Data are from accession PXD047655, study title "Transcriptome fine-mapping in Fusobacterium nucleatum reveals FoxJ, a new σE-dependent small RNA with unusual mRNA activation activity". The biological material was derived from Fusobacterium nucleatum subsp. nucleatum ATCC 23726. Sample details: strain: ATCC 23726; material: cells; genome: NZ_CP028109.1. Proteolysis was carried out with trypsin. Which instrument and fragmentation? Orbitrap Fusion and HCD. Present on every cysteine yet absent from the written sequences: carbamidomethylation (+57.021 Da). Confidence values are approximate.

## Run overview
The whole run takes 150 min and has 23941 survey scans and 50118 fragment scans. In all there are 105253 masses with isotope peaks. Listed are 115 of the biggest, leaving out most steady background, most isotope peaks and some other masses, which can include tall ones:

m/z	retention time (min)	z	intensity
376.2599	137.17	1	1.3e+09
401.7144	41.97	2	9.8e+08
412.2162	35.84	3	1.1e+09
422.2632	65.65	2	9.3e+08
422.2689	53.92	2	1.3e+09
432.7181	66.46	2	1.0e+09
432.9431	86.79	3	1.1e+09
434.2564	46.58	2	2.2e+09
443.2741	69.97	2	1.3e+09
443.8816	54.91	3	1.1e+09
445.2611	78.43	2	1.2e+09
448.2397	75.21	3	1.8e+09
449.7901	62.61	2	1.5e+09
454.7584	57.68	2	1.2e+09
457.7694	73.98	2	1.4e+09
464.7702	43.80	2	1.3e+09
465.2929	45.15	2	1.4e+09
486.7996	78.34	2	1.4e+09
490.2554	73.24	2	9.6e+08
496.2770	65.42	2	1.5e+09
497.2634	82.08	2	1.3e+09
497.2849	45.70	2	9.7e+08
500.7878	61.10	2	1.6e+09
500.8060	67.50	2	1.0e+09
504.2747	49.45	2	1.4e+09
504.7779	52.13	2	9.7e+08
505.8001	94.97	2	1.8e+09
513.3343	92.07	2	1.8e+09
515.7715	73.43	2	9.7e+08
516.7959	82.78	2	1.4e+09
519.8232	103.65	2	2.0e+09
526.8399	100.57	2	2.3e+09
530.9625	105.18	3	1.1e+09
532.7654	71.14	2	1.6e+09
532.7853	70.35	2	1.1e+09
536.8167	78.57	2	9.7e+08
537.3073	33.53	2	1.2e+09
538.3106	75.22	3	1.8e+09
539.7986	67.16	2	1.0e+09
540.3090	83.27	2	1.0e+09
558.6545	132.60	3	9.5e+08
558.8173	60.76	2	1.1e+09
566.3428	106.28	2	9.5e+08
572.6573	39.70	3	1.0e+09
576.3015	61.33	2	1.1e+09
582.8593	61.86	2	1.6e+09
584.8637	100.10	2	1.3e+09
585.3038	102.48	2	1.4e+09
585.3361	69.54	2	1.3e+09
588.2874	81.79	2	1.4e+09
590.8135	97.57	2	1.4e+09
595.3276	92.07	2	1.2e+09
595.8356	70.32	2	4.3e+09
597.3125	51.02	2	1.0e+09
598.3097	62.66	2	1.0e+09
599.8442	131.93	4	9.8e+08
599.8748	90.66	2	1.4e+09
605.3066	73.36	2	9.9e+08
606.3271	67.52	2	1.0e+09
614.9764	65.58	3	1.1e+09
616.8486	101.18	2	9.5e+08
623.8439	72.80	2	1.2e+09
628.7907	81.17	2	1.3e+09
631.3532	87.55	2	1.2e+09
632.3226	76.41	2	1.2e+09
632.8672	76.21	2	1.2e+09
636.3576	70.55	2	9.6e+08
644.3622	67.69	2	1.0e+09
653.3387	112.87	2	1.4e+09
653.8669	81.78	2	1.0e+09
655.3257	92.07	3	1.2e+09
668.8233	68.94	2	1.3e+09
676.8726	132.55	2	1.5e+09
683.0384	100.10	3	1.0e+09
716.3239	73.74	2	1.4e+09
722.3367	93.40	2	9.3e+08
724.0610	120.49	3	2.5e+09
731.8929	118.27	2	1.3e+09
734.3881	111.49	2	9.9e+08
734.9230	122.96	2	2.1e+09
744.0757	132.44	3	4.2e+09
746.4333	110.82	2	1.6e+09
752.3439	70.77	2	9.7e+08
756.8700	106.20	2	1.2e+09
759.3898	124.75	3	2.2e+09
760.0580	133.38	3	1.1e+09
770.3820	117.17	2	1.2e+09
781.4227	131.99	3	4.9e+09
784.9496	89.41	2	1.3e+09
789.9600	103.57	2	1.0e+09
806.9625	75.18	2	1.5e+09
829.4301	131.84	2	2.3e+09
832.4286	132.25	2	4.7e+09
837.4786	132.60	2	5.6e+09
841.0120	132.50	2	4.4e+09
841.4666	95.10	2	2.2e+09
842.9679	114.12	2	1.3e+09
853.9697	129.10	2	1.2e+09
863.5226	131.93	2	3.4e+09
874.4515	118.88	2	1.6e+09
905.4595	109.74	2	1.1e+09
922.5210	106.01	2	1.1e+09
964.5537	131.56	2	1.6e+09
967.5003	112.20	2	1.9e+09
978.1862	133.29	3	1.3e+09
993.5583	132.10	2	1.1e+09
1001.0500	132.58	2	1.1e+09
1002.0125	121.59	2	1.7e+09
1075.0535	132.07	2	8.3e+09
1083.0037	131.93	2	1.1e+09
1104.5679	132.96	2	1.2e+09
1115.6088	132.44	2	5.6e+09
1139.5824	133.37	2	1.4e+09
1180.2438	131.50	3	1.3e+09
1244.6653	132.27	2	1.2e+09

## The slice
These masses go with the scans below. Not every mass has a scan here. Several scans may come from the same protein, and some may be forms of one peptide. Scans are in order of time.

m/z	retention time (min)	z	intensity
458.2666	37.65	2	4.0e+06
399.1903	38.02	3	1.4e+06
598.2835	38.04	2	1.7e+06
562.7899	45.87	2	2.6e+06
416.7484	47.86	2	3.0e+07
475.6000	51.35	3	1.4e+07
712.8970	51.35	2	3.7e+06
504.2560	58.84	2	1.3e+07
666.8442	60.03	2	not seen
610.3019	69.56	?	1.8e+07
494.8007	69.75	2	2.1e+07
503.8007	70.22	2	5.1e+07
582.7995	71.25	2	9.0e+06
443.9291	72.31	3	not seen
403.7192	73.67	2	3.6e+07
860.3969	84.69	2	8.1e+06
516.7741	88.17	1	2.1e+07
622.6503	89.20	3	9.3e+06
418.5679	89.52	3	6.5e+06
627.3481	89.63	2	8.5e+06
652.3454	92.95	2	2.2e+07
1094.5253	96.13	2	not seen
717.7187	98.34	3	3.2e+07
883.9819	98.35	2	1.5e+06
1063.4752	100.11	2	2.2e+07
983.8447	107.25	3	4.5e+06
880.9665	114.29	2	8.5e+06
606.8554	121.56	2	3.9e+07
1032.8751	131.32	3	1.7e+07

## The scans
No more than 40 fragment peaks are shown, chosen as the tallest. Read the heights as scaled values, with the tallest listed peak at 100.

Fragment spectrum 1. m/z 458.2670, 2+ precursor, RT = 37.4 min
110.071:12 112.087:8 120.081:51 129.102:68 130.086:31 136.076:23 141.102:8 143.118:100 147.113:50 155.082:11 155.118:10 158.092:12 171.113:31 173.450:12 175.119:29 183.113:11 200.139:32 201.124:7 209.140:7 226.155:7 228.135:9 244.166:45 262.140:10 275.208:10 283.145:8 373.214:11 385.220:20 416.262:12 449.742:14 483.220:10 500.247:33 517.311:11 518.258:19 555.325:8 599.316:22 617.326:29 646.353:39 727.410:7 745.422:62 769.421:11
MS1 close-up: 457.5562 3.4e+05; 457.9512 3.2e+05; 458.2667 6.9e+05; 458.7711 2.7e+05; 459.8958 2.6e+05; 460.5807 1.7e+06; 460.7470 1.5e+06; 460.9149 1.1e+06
Peak labels:
147.113 y1 +K
262.140 y2 +D
517.311 y4 +RV
646.353 y5 +E
745.422 y6 +V
373.214 y6(2+)
171.113 b2 +GL
555.325 b5 +VER
769.421 b7 +VD
129.102 y1-18
130.086 y1-17
727.410 y6-18
143.118 a2
385.220 internal-VER
500.247 internal-ERVD
112.087 R-17 immonium
Assignment: GLVERVDK (0.99)
Source protein: DNA-binding transcriptional regulator NtrC (HMPREF0397_1031, D5RCU6)

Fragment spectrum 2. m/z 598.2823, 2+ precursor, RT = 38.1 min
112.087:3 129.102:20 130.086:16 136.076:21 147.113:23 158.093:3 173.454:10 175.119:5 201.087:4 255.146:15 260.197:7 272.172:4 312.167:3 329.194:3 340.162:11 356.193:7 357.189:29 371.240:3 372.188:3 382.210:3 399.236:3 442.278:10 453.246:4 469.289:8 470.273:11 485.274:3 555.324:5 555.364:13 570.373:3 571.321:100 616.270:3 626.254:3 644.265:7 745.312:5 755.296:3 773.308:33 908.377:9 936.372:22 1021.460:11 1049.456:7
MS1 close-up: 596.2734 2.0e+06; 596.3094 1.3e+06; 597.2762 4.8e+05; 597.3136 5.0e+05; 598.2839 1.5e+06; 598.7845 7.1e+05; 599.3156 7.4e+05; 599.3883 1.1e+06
Peak labels:
147.113 y1 +K
260.197 y2 +L
644.265 b5
773.308 b6 +E
936.372 b7 +Y
1049.456 b8 +L
129.102 y1-18
130.086 y1-17
626.254 b5-18
755.296 b6-18
616.270 a5
745.312 a6
908.377 a7
1021.460 a8
112.087 R-17 immonium
136.076 Y immonium
Assignment: EDRNEEYLK (0.99)
Source protein: Aspartate--ammonia ligase (asnA, P58824)

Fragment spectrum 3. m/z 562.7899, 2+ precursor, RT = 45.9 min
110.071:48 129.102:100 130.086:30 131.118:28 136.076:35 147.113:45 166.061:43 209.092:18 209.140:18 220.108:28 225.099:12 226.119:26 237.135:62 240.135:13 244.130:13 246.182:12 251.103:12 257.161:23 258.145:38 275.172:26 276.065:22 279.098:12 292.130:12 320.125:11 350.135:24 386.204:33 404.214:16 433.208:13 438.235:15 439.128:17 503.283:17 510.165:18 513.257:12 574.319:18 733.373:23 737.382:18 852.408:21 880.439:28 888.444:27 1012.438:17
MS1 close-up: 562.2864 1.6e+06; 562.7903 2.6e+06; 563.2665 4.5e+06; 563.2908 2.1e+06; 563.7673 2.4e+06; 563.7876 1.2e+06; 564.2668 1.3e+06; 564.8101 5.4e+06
Peak labels:
147.113 y1 +K
275.172 y2 +Q
438.235 y3 +Y
888.444 y7
513.257 y8(2+) +H
237.135 b2 +VH
129.102 y1-18
130.086 y1-17
257.161 y2-18
258.145 y2-17
209.140 a2
110.071 H immonium
136.076 Y immonium
Assignment: VHSYSLYQK (0.99)
Source protein: HD domain-containing protein (HMPREF0397_0541, D5RBF6)
Probably mixed in: ICDYAVEQK, 2+, precursor 563.27. Ions: y3 404.214, y4 503.283, y5 574.319, y6 737.382, y7 852.408, y8 1012.438

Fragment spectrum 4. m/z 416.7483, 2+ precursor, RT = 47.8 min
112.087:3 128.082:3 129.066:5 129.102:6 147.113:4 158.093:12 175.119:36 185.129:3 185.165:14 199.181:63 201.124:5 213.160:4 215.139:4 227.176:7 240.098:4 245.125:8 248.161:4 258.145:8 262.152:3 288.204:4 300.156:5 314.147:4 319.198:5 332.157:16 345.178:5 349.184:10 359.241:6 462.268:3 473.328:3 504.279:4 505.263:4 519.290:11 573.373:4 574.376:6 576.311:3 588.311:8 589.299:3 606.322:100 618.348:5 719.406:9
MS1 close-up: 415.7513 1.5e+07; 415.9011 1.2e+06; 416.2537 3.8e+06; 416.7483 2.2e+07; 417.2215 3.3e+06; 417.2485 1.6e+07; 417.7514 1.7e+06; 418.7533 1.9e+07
Peak labels:
175.119 y1 +R
262.152 y2 +S
349.184 y3 +S
462.268 y4 +I
519.290 y5 +G
606.322 y6 +S
719.406 y7 +I
227.176 b2 +LI
158.093 y1-17
245.125 y2-17
332.157 y3-17
588.311 y6-18
589.299 y6-17
199.181 a2
201.124 internal-IS
258.145 internal-ISG
345.178 internal-SGIS
112.087 R-17 immonium
Assignment: LISGISSR (0.99)
Source protein: Transporter, dicarboxylate/amino acid:cation Na+/H+ symporter family protein (dctP, D5RD70)

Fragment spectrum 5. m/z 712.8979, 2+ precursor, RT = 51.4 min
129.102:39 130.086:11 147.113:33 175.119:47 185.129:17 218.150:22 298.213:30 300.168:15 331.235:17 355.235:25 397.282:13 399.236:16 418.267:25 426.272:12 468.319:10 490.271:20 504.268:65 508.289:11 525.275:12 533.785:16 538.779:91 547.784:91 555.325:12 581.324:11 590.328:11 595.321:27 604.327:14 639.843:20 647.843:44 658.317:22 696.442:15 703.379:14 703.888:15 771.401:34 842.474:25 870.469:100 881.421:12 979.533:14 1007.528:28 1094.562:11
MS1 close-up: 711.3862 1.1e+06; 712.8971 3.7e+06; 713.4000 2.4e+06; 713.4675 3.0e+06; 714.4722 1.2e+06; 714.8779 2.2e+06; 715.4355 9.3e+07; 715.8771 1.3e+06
Peak labels:
147.113 y1 +K
218.150 y2 +A
331.235 y3 +L
418.267 y4 +S
555.325 y5 +H
658.317 b6
771.401 b7 +I
870.469 b8 +V
1007.528 b9 +H
504.268 b9(2+)
1094.562 b10 +S
547.784 b10(2+)
604.327 b11(2+) +L
639.843 b12(2+) +A
129.102 y1-18
130.086 y1-17
538.779 b10-18(2+)
595.321 b11-18(2+)
842.474 a8
979.533 a9
703.888 prec-18(2+)
185.129 internal-LA
Assignment: SGERVEIVHSLAK (0.99)
Source protein: Aspartate--ammonia ligase (asnA, P58824)

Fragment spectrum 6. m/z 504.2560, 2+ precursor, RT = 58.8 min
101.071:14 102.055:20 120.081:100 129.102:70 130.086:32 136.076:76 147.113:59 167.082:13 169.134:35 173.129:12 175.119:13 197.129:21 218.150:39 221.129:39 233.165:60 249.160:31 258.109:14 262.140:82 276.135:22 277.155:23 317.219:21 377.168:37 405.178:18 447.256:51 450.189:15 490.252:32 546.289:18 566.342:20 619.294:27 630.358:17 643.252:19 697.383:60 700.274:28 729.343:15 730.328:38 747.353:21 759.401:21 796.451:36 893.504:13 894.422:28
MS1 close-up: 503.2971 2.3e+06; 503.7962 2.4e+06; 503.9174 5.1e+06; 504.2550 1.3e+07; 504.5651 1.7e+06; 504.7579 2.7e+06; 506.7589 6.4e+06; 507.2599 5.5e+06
Peak labels:
147.113 y1 +K
262.140 y2 +D
377.168 y3 +D
490.252 y4 +L
619.294 y5 +E
747.353 y6 +Q
894.422 y7 +F
129.102 y1-18
130.086 y1-17
730.328 y6-17
729.343 b6-17
233.165 a2
258.109 internal-QE
276.135 internal-FQ
405.178 internal-FQE
101.071 Q immonium
102.055 E immonium
120.081 F immonium
Assignment: IFQELDDK (0.99)
Source protein: HD domain-containing protein (HMPREF0397_0541, D5RBF6)

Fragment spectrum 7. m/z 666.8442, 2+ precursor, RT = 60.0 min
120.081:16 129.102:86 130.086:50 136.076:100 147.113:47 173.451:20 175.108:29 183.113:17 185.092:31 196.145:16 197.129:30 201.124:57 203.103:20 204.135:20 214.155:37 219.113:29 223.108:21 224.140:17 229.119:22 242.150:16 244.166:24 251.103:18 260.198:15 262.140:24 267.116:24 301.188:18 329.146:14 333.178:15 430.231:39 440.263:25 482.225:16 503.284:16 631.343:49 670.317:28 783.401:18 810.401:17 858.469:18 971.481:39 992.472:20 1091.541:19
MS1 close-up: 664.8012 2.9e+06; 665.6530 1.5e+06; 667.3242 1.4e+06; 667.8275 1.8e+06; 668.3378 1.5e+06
Peak labels:
147.113 y1 +K
260.198 y2 +L
992.472 y8
1091.541 y9 +V
242.150 b2 +QL
129.102 y1-18
130.086 y1-17
224.140 b2-18
214.155 a2
Assignment: QLVEQNETMLK (0.90)
Source protein: Rad50/SbcC-type AAA domain-containing protein (HMPREF0397_1221, D5RDD6)
Probably mixed in: TTTTANIGAGLADK, 2+, precursor 667.35. Ions: b2 203.103, y2 262.140, y3 333.178, y5 503.284, y7 631.343, y9 858.469

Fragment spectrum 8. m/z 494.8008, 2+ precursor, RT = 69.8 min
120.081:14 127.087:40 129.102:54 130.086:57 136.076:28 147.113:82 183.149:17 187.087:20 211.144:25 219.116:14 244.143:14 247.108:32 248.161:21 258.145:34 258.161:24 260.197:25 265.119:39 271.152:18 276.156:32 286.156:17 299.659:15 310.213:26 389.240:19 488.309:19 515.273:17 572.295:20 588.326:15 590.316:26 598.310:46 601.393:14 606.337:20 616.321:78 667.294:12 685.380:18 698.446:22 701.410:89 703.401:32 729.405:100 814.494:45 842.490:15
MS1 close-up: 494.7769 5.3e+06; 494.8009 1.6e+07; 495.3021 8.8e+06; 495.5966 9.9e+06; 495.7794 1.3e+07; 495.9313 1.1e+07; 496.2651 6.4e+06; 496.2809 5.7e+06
Peak labels:
147.113 y1 +K
260.197 y2 +I
271.152 b2 +RN
515.273 b4 +PF
616.321 b5 +T
729.405 b6 +L
842.490 b7 +I
129.102 y1-18
130.086 y1-17
598.310 b5-18
299.659 b5-18(2+)
588.326 a5
701.410 a6
814.494 a7
120.081 F immonium
Assignment: RNPFTLIK (0.99)
Source protein: Transporter, dicarboxylate/amino acid:cation Na+/H+ symporter family protein (dctP, D5RD70)

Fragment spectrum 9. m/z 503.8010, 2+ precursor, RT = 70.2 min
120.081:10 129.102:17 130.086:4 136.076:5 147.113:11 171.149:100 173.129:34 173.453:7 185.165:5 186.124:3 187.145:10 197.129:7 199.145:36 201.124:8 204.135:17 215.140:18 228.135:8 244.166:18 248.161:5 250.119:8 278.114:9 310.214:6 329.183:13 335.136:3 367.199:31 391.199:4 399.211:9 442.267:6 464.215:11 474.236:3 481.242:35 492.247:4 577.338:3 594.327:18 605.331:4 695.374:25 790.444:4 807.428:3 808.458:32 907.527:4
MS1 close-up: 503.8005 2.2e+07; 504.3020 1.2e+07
Peak labels:
147.113 y1 +K
204.135 y2 +G
367.199 y3 +Y
481.242 y4 +N
594.327 y5 +I
695.374 y6 +T
808.458 y7 +L
907.527 y8 +V
199.145 b2 +VV
129.102 y1-18
130.086 y1-17
186.124 y2-18
464.215 y4-17
790.444 y7-18
171.149 a2
187.145 internal-LT-28
197.129 internal-LT-18
215.140 internal-LT
228.135 internal-IN
250.119 internal-NY-28
278.114 internal-NY
329.183 internal-TIN
335.136 internal-NYG
391.199 internal-INY
442.267 internal-LTIN
492.247 internal-TINY
136.076 Y immonium
Assignment: VVLTINYGK (0.99)
Source protein: Putative cysteine--tRNA ligase (HMPREF0397_0698, D5RBW3)

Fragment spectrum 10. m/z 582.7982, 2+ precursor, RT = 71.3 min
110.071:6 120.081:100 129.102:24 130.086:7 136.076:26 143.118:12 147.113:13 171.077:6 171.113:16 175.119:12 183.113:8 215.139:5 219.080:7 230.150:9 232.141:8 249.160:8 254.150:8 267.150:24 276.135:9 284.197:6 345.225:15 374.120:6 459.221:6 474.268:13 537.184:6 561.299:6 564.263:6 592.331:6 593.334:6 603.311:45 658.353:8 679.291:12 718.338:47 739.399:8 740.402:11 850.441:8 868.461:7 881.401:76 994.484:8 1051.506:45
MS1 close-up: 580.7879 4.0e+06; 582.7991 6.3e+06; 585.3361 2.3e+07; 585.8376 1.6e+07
Peak labels:
175.119 y1 +R
232.141 y2 +G
345.225 y3 +I
474.268 y4 +E
603.311 y5 +E
718.338 y6 +D
881.401 y7 +Y
994.484 y8 +I
1051.506 y9 +G
171.113 b2 +IG
284.197 b3 +I
143.118 a2
374.120 internal-DEE
537.184 internal-YDEE
136.076 Y immonium
Assignment: IGIYDEEIGR (0.99)
Source protein: Rad50/SbcC-type AAA domain-containing protein (HMPREF0397_1221, D5RDD6)

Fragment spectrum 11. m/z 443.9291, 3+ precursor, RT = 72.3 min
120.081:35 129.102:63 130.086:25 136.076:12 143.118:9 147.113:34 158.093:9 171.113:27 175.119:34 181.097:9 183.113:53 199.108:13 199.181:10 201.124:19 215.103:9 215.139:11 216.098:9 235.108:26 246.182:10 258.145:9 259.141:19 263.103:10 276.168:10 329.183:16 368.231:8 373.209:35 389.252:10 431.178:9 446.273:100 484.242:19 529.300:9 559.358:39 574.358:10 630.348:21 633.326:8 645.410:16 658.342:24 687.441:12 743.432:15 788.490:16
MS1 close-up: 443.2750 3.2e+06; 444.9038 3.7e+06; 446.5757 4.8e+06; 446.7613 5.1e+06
Peak labels:
175.119 y1 +R
276.168 y2 +T
389.252 y3 +I
446.273 y4 +G
559.358 y5 +L
529.300 b5
658.342 b6 +E
158.093 y1-17
259.141 y2-17
630.348 a6
431.178 internal-ETAE
Assignment: KVETAEILGITR (0.99)
Source protein: DNA-binding transcriptional regulator NtrC (HMPREF0397_1031, D5RCU6)

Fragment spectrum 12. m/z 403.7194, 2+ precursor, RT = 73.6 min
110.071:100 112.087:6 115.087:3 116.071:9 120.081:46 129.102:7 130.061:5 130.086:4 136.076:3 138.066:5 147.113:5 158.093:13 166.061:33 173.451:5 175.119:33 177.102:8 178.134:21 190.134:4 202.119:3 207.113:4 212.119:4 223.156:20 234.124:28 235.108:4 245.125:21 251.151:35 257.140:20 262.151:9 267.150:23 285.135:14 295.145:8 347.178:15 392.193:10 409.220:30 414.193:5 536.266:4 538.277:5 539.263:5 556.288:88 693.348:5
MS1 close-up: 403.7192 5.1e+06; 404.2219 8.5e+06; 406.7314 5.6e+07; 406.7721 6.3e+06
Peak labels:
175.119 y1 +R
262.151 y2 +S
158.093 y1-17
245.125 y2-17
414.193 b4-18
112.087 R-17 immonium
Assignment: KSESLSR (0.25); another sequence or form (0.75)
Source protein: Phosphoadenosine phosphosulfate reductase (FN0444, Q8RG73), if the peptide is right

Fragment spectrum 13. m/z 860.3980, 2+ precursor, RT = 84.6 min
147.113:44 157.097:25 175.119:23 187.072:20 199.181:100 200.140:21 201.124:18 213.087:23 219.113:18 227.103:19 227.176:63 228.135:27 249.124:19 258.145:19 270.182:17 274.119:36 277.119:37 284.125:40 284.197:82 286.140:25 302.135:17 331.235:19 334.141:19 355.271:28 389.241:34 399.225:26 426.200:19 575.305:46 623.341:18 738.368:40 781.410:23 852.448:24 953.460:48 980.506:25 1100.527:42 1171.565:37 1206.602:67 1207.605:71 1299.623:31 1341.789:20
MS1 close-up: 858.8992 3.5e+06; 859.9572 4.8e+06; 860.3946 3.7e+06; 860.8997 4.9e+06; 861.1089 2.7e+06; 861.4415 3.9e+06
Peak labels:
147.113 y1 +K
389.241 y3 +LE
575.305 y5 +GE
738.368 y6 +Y
953.460 y8 +SQ
1100.527 y9 +F
1171.565 y10 +A
1299.623 y12 +GA
258.145 y2-18
274.119 b3-18
334.141 internal-FEG
Assignment: GSFEGAAFSQYGELEK (0.99)
Source protein: DNA-binding transcriptional regulator NtrC (HMPREF0397_1031, D5RCU6)

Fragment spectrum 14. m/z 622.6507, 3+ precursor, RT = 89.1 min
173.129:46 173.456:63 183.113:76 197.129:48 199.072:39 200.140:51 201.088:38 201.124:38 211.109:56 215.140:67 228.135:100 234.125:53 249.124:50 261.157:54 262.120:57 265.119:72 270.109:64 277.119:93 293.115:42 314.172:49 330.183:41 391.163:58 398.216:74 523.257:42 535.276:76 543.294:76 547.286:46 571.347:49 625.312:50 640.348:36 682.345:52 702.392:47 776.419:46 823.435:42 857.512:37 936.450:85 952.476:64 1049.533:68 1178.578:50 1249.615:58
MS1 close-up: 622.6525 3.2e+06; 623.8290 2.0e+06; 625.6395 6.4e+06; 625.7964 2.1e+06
Peak labels:
261.157 y2 +NK
398.216 y3 +H
535.276 y4 +H
776.419 y6 +LQ
936.450 y7 +C
1049.533 y8 +L
1178.578 y9 +E
1249.615 y10 +A
625.312 y10(2+)
228.135 b2 +IN
211.109 b2-17
200.140 a2
314.172 internal-ELA
391.163 internal-NFE
Assignment: INFELAELCLQHHNK (0.99)
Source protein: HD domain-containing protein (HMPREF0397_0541, D5RBF6)

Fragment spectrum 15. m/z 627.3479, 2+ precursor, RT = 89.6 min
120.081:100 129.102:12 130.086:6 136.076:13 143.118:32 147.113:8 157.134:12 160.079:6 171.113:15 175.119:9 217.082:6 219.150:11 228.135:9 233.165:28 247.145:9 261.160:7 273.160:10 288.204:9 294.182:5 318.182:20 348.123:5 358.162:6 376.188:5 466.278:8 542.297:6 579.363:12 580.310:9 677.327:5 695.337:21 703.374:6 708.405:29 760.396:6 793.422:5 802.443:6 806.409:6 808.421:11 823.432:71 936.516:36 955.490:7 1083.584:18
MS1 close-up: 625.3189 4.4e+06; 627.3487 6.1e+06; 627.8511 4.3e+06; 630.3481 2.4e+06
Peak labels:
147.113 y1 +K
466.278 y3 +YR
579.363 y4 +L
708.405 y5 +E
823.432 y6 +D
936.516 y7 +I
1083.584 y8 +F
542.297 y8(2+)
171.113 b2 +GL
318.182 b3 +F
129.102 y1-18
130.086 y1-17
806.409 y6-17
143.118 a2
233.165 internal-LF-28
261.160 internal-LF
358.162 internal-IDE
376.188 internal-FID
120.081 F immonium
136.076 Y immonium
Assignment: GLFIDELYRK (0.99)
Source protein: DNA-binding transcriptional regulator NtrC (HMPREF0397_1031, D5RCU6)

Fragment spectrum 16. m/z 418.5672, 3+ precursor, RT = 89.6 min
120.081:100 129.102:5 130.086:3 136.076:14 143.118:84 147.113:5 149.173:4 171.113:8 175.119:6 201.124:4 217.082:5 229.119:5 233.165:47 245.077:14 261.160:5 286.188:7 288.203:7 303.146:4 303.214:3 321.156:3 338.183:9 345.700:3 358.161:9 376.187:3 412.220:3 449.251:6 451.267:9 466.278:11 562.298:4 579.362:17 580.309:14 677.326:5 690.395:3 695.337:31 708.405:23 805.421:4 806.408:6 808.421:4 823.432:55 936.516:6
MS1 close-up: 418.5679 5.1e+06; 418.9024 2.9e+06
Same neutral mass as scan 15, at another charge and at about the same time. The peaks in common include that scan's b2, y1, y3, y4, y5, y6 and y7.
Peak labels:
147.113 y1 +K
303.214 y2 +R
466.278 y3 +Y
579.362 y4 +L
708.405 y5 +E
823.432 y6 +D
412.220 y6(2+)
936.516 y7 +I
171.113 b2 +GL
129.102 y1-18
130.086 y1-17
286.188 y2-17
449.251 y3-17
690.395 y5-18
345.700 y5-18(2+)
805.421 y6-18
806.408 y6-17
143.118 a2
201.124 internal-ID-28
217.082 internal-DE-28
229.119 internal-ID
233.165 internal-LF-28
245.077 internal-DE
261.160 internal-LF
358.161 internal-IDE
376.187 internal-FID
562.298 internal-ELYR
120.081 F immonium
136.076 Y immonium
Assignment: GLFIDELYRK (0.99)
Source protein: DNA-binding transcriptional regulator NtrC (HMPREF0397_1031, D5RCU6)

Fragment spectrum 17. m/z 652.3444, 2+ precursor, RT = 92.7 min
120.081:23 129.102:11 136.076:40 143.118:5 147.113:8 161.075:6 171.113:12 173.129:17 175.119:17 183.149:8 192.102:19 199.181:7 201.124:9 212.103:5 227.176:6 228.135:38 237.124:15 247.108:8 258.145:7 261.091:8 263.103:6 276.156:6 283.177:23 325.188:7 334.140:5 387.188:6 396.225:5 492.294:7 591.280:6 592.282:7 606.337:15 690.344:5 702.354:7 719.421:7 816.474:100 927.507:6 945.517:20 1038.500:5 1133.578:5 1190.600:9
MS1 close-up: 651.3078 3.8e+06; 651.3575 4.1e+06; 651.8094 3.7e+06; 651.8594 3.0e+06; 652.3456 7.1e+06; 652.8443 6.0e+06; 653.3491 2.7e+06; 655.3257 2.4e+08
Peak labels:
175.119 y1 +R
492.294 y4 +AFV
606.337 y5 +N
719.421 y6 +I
816.474 y7 +P
945.517 y8 +E
1133.578 y10 +GM
1190.600 y11 +G
171.113 b2 +LG
228.135 b3 +G
927.507 y8-18
143.118 a2
261.091 internal-ME
325.188 internal-PIN
396.225 internal-PINA
120.081 F immonium
Assignment: LGGMEPINAFVR (0.99)
Source protein: DNA-binding transcriptional regulator NtrC (HMPREF0397_1031, D5RCU6)

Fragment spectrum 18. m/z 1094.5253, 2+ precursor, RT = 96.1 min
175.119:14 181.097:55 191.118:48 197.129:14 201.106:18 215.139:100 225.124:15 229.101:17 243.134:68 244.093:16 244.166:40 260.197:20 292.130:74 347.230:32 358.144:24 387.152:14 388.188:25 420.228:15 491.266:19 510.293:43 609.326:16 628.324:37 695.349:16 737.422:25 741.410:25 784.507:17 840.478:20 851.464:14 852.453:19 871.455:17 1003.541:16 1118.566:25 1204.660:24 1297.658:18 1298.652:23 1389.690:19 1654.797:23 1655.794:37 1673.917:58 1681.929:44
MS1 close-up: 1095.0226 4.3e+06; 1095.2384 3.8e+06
Peak labels:
260.197 y2 +LK
347.230 y3 +S
510.293 y4 +Y
737.422 y6 +NI
851.464 y7 +N
1297.658 y11
1654.797 y14 +PME
243.134 b2 +EI
225.124 b2-18
388.188 b3-18
215.139 a2
358.144 internal-PME
1298.652 y11+i
1655.794 y14+i
Assignment: EIYQPMEGFNQNNIYSLK (0.90)
Source protein: Putative cysteine--tRNA ligase (HMPREF0397_0698, D5RBW3)

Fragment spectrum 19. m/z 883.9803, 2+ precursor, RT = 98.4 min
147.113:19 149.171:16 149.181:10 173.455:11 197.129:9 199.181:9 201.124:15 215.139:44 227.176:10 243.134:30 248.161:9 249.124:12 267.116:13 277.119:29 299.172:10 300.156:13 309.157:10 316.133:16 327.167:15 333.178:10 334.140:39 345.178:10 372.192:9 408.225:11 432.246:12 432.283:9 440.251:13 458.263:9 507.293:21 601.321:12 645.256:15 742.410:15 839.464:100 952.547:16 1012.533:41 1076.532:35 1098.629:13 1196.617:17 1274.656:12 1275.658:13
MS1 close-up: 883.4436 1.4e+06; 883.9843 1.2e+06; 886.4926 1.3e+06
Peak labels:
147.113 y1 +K
333.178 y3 +GE
432.246 y4 +V
742.410 y7 +PNV
839.464 y8 +P
952.547 y9 +L
1196.617 y11 +ED
345.178 b4
458.263 b5 +L
327.167 b4-18
440.251 b5-18
309.157 internal-PPN
408.225 internal-PPNV
507.293 internal-PPNVV
Assignment: GSSILIEDLPPNVVGEK (0.99)
Source protein: DNA-binding transcriptional regulator NtrC (HMPREF0397_1031, D5RCU6)

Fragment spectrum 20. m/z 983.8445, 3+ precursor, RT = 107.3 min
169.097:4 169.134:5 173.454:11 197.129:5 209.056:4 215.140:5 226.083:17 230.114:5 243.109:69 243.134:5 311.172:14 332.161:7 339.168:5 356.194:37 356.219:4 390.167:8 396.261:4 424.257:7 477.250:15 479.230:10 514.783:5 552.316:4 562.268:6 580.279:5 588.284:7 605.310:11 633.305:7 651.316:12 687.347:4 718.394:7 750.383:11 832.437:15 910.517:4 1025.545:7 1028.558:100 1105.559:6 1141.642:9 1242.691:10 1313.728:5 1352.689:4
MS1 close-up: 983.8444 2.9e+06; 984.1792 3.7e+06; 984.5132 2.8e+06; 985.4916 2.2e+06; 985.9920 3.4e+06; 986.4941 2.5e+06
Peak labels:
477.250 y4
605.310 y5 +Q
718.394 y6 +I
832.437 y7 +N
1028.558 y9 +PV
514.783 y9(2+)
1141.642 y10 +I
1242.691 y11 +T
1313.728 y12 +A
243.109 b2 +NQ
356.194 b3 +I
687.347 b6 +PAY
588.284 y5-17
226.083 b2-17
339.168 b3-17
169.097 internal-PA
169.134 internal-PV-28
197.129 internal-PV
215.140 internal-TI
230.114 internal-TQ
311.172 internal-PVN
332.161 internal-PAY
424.257 internal-IPVN
479.230 internal-PAYF
552.316 internal-PVNIQ
580.279 internal-PAYFT
651.316 internal-PAYFTA
Assignment: NQIPAYFTAVGTQSSAATIPVNIQCGLK (0.90)
Source protein: Transporter, dicarboxylate/amino acid:cation Na+/H+ symporter family protein (dctP, D5RD70)

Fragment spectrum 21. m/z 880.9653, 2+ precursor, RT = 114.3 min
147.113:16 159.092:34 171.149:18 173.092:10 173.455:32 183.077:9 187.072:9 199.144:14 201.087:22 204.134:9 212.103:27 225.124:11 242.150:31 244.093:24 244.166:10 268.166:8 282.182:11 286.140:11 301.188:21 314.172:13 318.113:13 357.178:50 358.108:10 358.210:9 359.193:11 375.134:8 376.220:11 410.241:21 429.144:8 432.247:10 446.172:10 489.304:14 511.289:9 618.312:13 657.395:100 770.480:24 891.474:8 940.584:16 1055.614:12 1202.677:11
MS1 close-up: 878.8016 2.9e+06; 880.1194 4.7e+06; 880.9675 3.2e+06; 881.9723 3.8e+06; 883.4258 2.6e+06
Peak labels:
147.113 y1 +K
376.220 y3 +QT
489.304 y4 +L
657.395 y6 +PA
770.480 y7 +L
940.584 y9 +GL
1055.614 y10 +D
1202.677 y11 +F
242.150 b2 +IQ
357.178 b3 +D
358.210 y3-18
359.193 y3-17
225.124 b2-17
244.093 internal-QD
282.182 internal-LPA
286.140 internal-DGL
318.113 internal-DMA
375.134 internal-QDM
410.241 internal-PALQ
446.172 internal-QDMA
511.289 internal-PALQT
Assignment: IQDMAFDGLLPALQTK (0.99)
Source protein: ABC transporter, substrate-binding protein, family 3 (cjaC, D5RDT5)

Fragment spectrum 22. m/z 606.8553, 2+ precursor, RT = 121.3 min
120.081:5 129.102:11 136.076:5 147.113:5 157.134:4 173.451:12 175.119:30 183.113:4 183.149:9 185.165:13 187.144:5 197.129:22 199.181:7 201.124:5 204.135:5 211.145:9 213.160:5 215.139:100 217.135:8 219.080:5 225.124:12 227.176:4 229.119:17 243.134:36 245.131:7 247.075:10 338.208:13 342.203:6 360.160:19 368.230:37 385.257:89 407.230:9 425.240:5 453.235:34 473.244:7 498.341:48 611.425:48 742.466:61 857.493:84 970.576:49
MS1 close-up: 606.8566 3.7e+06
Peak labels:
175.119 y1 +R
385.257 y3 +PI
498.341 y4 +I
611.425 y5 +L
742.466 y6 +M
857.493 y7 +D
970.576 y8 +L
243.134 b2 +EL
368.230 y3-17
225.124 b2-18
338.208 b3-18
453.235 b4-18
215.139 a2
183.149 internal-IP-28
199.181 internal-LL-28
201.124 internal-LD-28
211.145 internal-IP
217.135 internal-ML-28
219.080 internal-DM-28
227.176 internal-LL
229.119 internal-LD
245.131 internal-ML
247.075 internal-DM
342.203 internal-LLD
360.160 internal-LDM
473.244 internal-LLDM
Assignment: ELLDMLIPIR (0.99)
Source protein: Putative cysteine--tRNA ligase (HMPREF0397_0698, D5RBW3)

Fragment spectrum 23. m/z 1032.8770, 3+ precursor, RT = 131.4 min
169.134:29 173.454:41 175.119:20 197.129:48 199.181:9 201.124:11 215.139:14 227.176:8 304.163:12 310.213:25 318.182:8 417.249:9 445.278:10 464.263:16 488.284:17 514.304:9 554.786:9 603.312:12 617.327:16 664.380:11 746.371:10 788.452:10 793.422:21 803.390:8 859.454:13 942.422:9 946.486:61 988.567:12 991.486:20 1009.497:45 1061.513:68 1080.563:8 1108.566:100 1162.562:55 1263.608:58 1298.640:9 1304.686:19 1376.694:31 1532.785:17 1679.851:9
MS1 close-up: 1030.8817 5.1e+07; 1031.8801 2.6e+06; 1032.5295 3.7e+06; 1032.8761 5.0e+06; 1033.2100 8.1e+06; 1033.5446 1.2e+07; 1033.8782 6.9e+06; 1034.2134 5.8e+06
Peak labels: none made
Assignment: not identified

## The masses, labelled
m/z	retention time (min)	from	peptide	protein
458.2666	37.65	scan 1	GLVERVDK	DNA-binding transcriptional regulator NtrC (D5RCU6)
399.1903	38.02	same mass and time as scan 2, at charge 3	EDRNEEYLK	asnA
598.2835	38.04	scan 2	EDRNEEYLK	asnA
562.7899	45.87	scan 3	VHSYSLYQK	HD domain-containing protein (D5RBF6)
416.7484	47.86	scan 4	LISGISSR	dctP
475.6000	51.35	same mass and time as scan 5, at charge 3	SGERVEIVHSLAK	asnA
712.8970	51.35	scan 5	SGERVEIVHSLAK	asnA
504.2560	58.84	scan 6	IFQELDDK	HD domain-containing protein (D5RBF6)
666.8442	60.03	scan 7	QLVEQNETMLK	Rad50/SbcC-type AAA domain-containing protein (D5RDD6)
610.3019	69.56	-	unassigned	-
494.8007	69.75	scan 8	RNPFTLIK	dctP
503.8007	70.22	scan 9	VVLTINYGK	Putative cysteine--tRNA ligase (D5RBW3)
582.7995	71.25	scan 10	IGIYDEEIGR	Rad50/SbcC-type AAA domain-containing protein (D5RDD6)
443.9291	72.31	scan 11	KVETAEILGITR	DNA-binding transcriptional regulator NtrC (D5RCU6)
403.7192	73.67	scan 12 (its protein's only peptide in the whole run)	KSESLSR (only a guess)	Phosphoadenosine phosphosulfate reductase (Q8RG73), if the peptide is right (rests on one peptide)
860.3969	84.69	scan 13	GSFEGAAFSQYGELEK	DNA-binding transcriptional regulator NtrC (D5RCU6)
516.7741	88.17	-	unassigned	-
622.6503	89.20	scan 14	INFELAELCLQHHNK	HD domain-containing protein (D5RBF6)
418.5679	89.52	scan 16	GLFIDELYRK	DNA-binding transcriptional regulator NtrC (D5RCU6)
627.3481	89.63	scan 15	GLFIDELYRK	DNA-binding transcriptional regulator NtrC (D5RCU6)
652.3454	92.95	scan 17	LGGMEPINAFVR	DNA-binding transcriptional regulator NtrC (D5RCU6)
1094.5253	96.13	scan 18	EIYQPMEGFNQNNIYSLK	Putative cysteine--tRNA ligase (D5RBW3)
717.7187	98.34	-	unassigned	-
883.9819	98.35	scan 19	GSSILIEDLPPNVVGEK	DNA-binding transcriptional regulator NtrC (D5RCU6)
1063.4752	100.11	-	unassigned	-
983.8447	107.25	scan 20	NQIPAYFTAVGTQSSAATIPVNIQCGLK	dctP
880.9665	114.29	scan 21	IQDMAFDGLLPALQTK	cjaC
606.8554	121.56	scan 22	ELLDMLIPIR	Putative cysteine--tRNA ligase (D5RBW3)
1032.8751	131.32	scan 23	unassigned	-

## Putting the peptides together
- Scans 1, 11, 13, 15, 16, 17 and 19: 6 peptides of DNA-binding transcriptional regulator NtrC (HMPREF0397_1031, D5RCU6). These scans cover residues 119-126, 209-224, 258-269, 285-294, 367-383 and 440-451 of its 464 residues.
- Scans 2 and 5: 2 peptides of Aspartate--ammonia ligase (asnA, P58824). These scans cover residues 65-77 and 127-135 of its 327 residues.
- Scans 3, 6 and 14: 3 peptides of HD domain-containing protein (HMPREF0397_0541, D5RBF6). These scans cover residues 52-60, 117-131 and 139-146 of its 146 residues.
- Scans 4, 8 and 20: 3 peptides of Transporter, dicarboxylate/amino acid:cation Na+/H+ symporter family protein (dctP, D5RD70). These scans cover residues 114-121 and 244-279 of its 408 residues.
- Scans 7 and 10: 2 peptides of Rad50/SbcC-type AAA domain-containing protein (HMPREF0397_1221, D5RDD6). These scans cover residues 309-318 and 377-387 of its 534 residues.
- Scans 9, 18 and 22: 3 peptides of Putative cysteine--tRNA ligase (HMPREF0397_0698, D5RBW3). These scans cover residues 94-103, 108-116 and 145-162 of its 317 residues.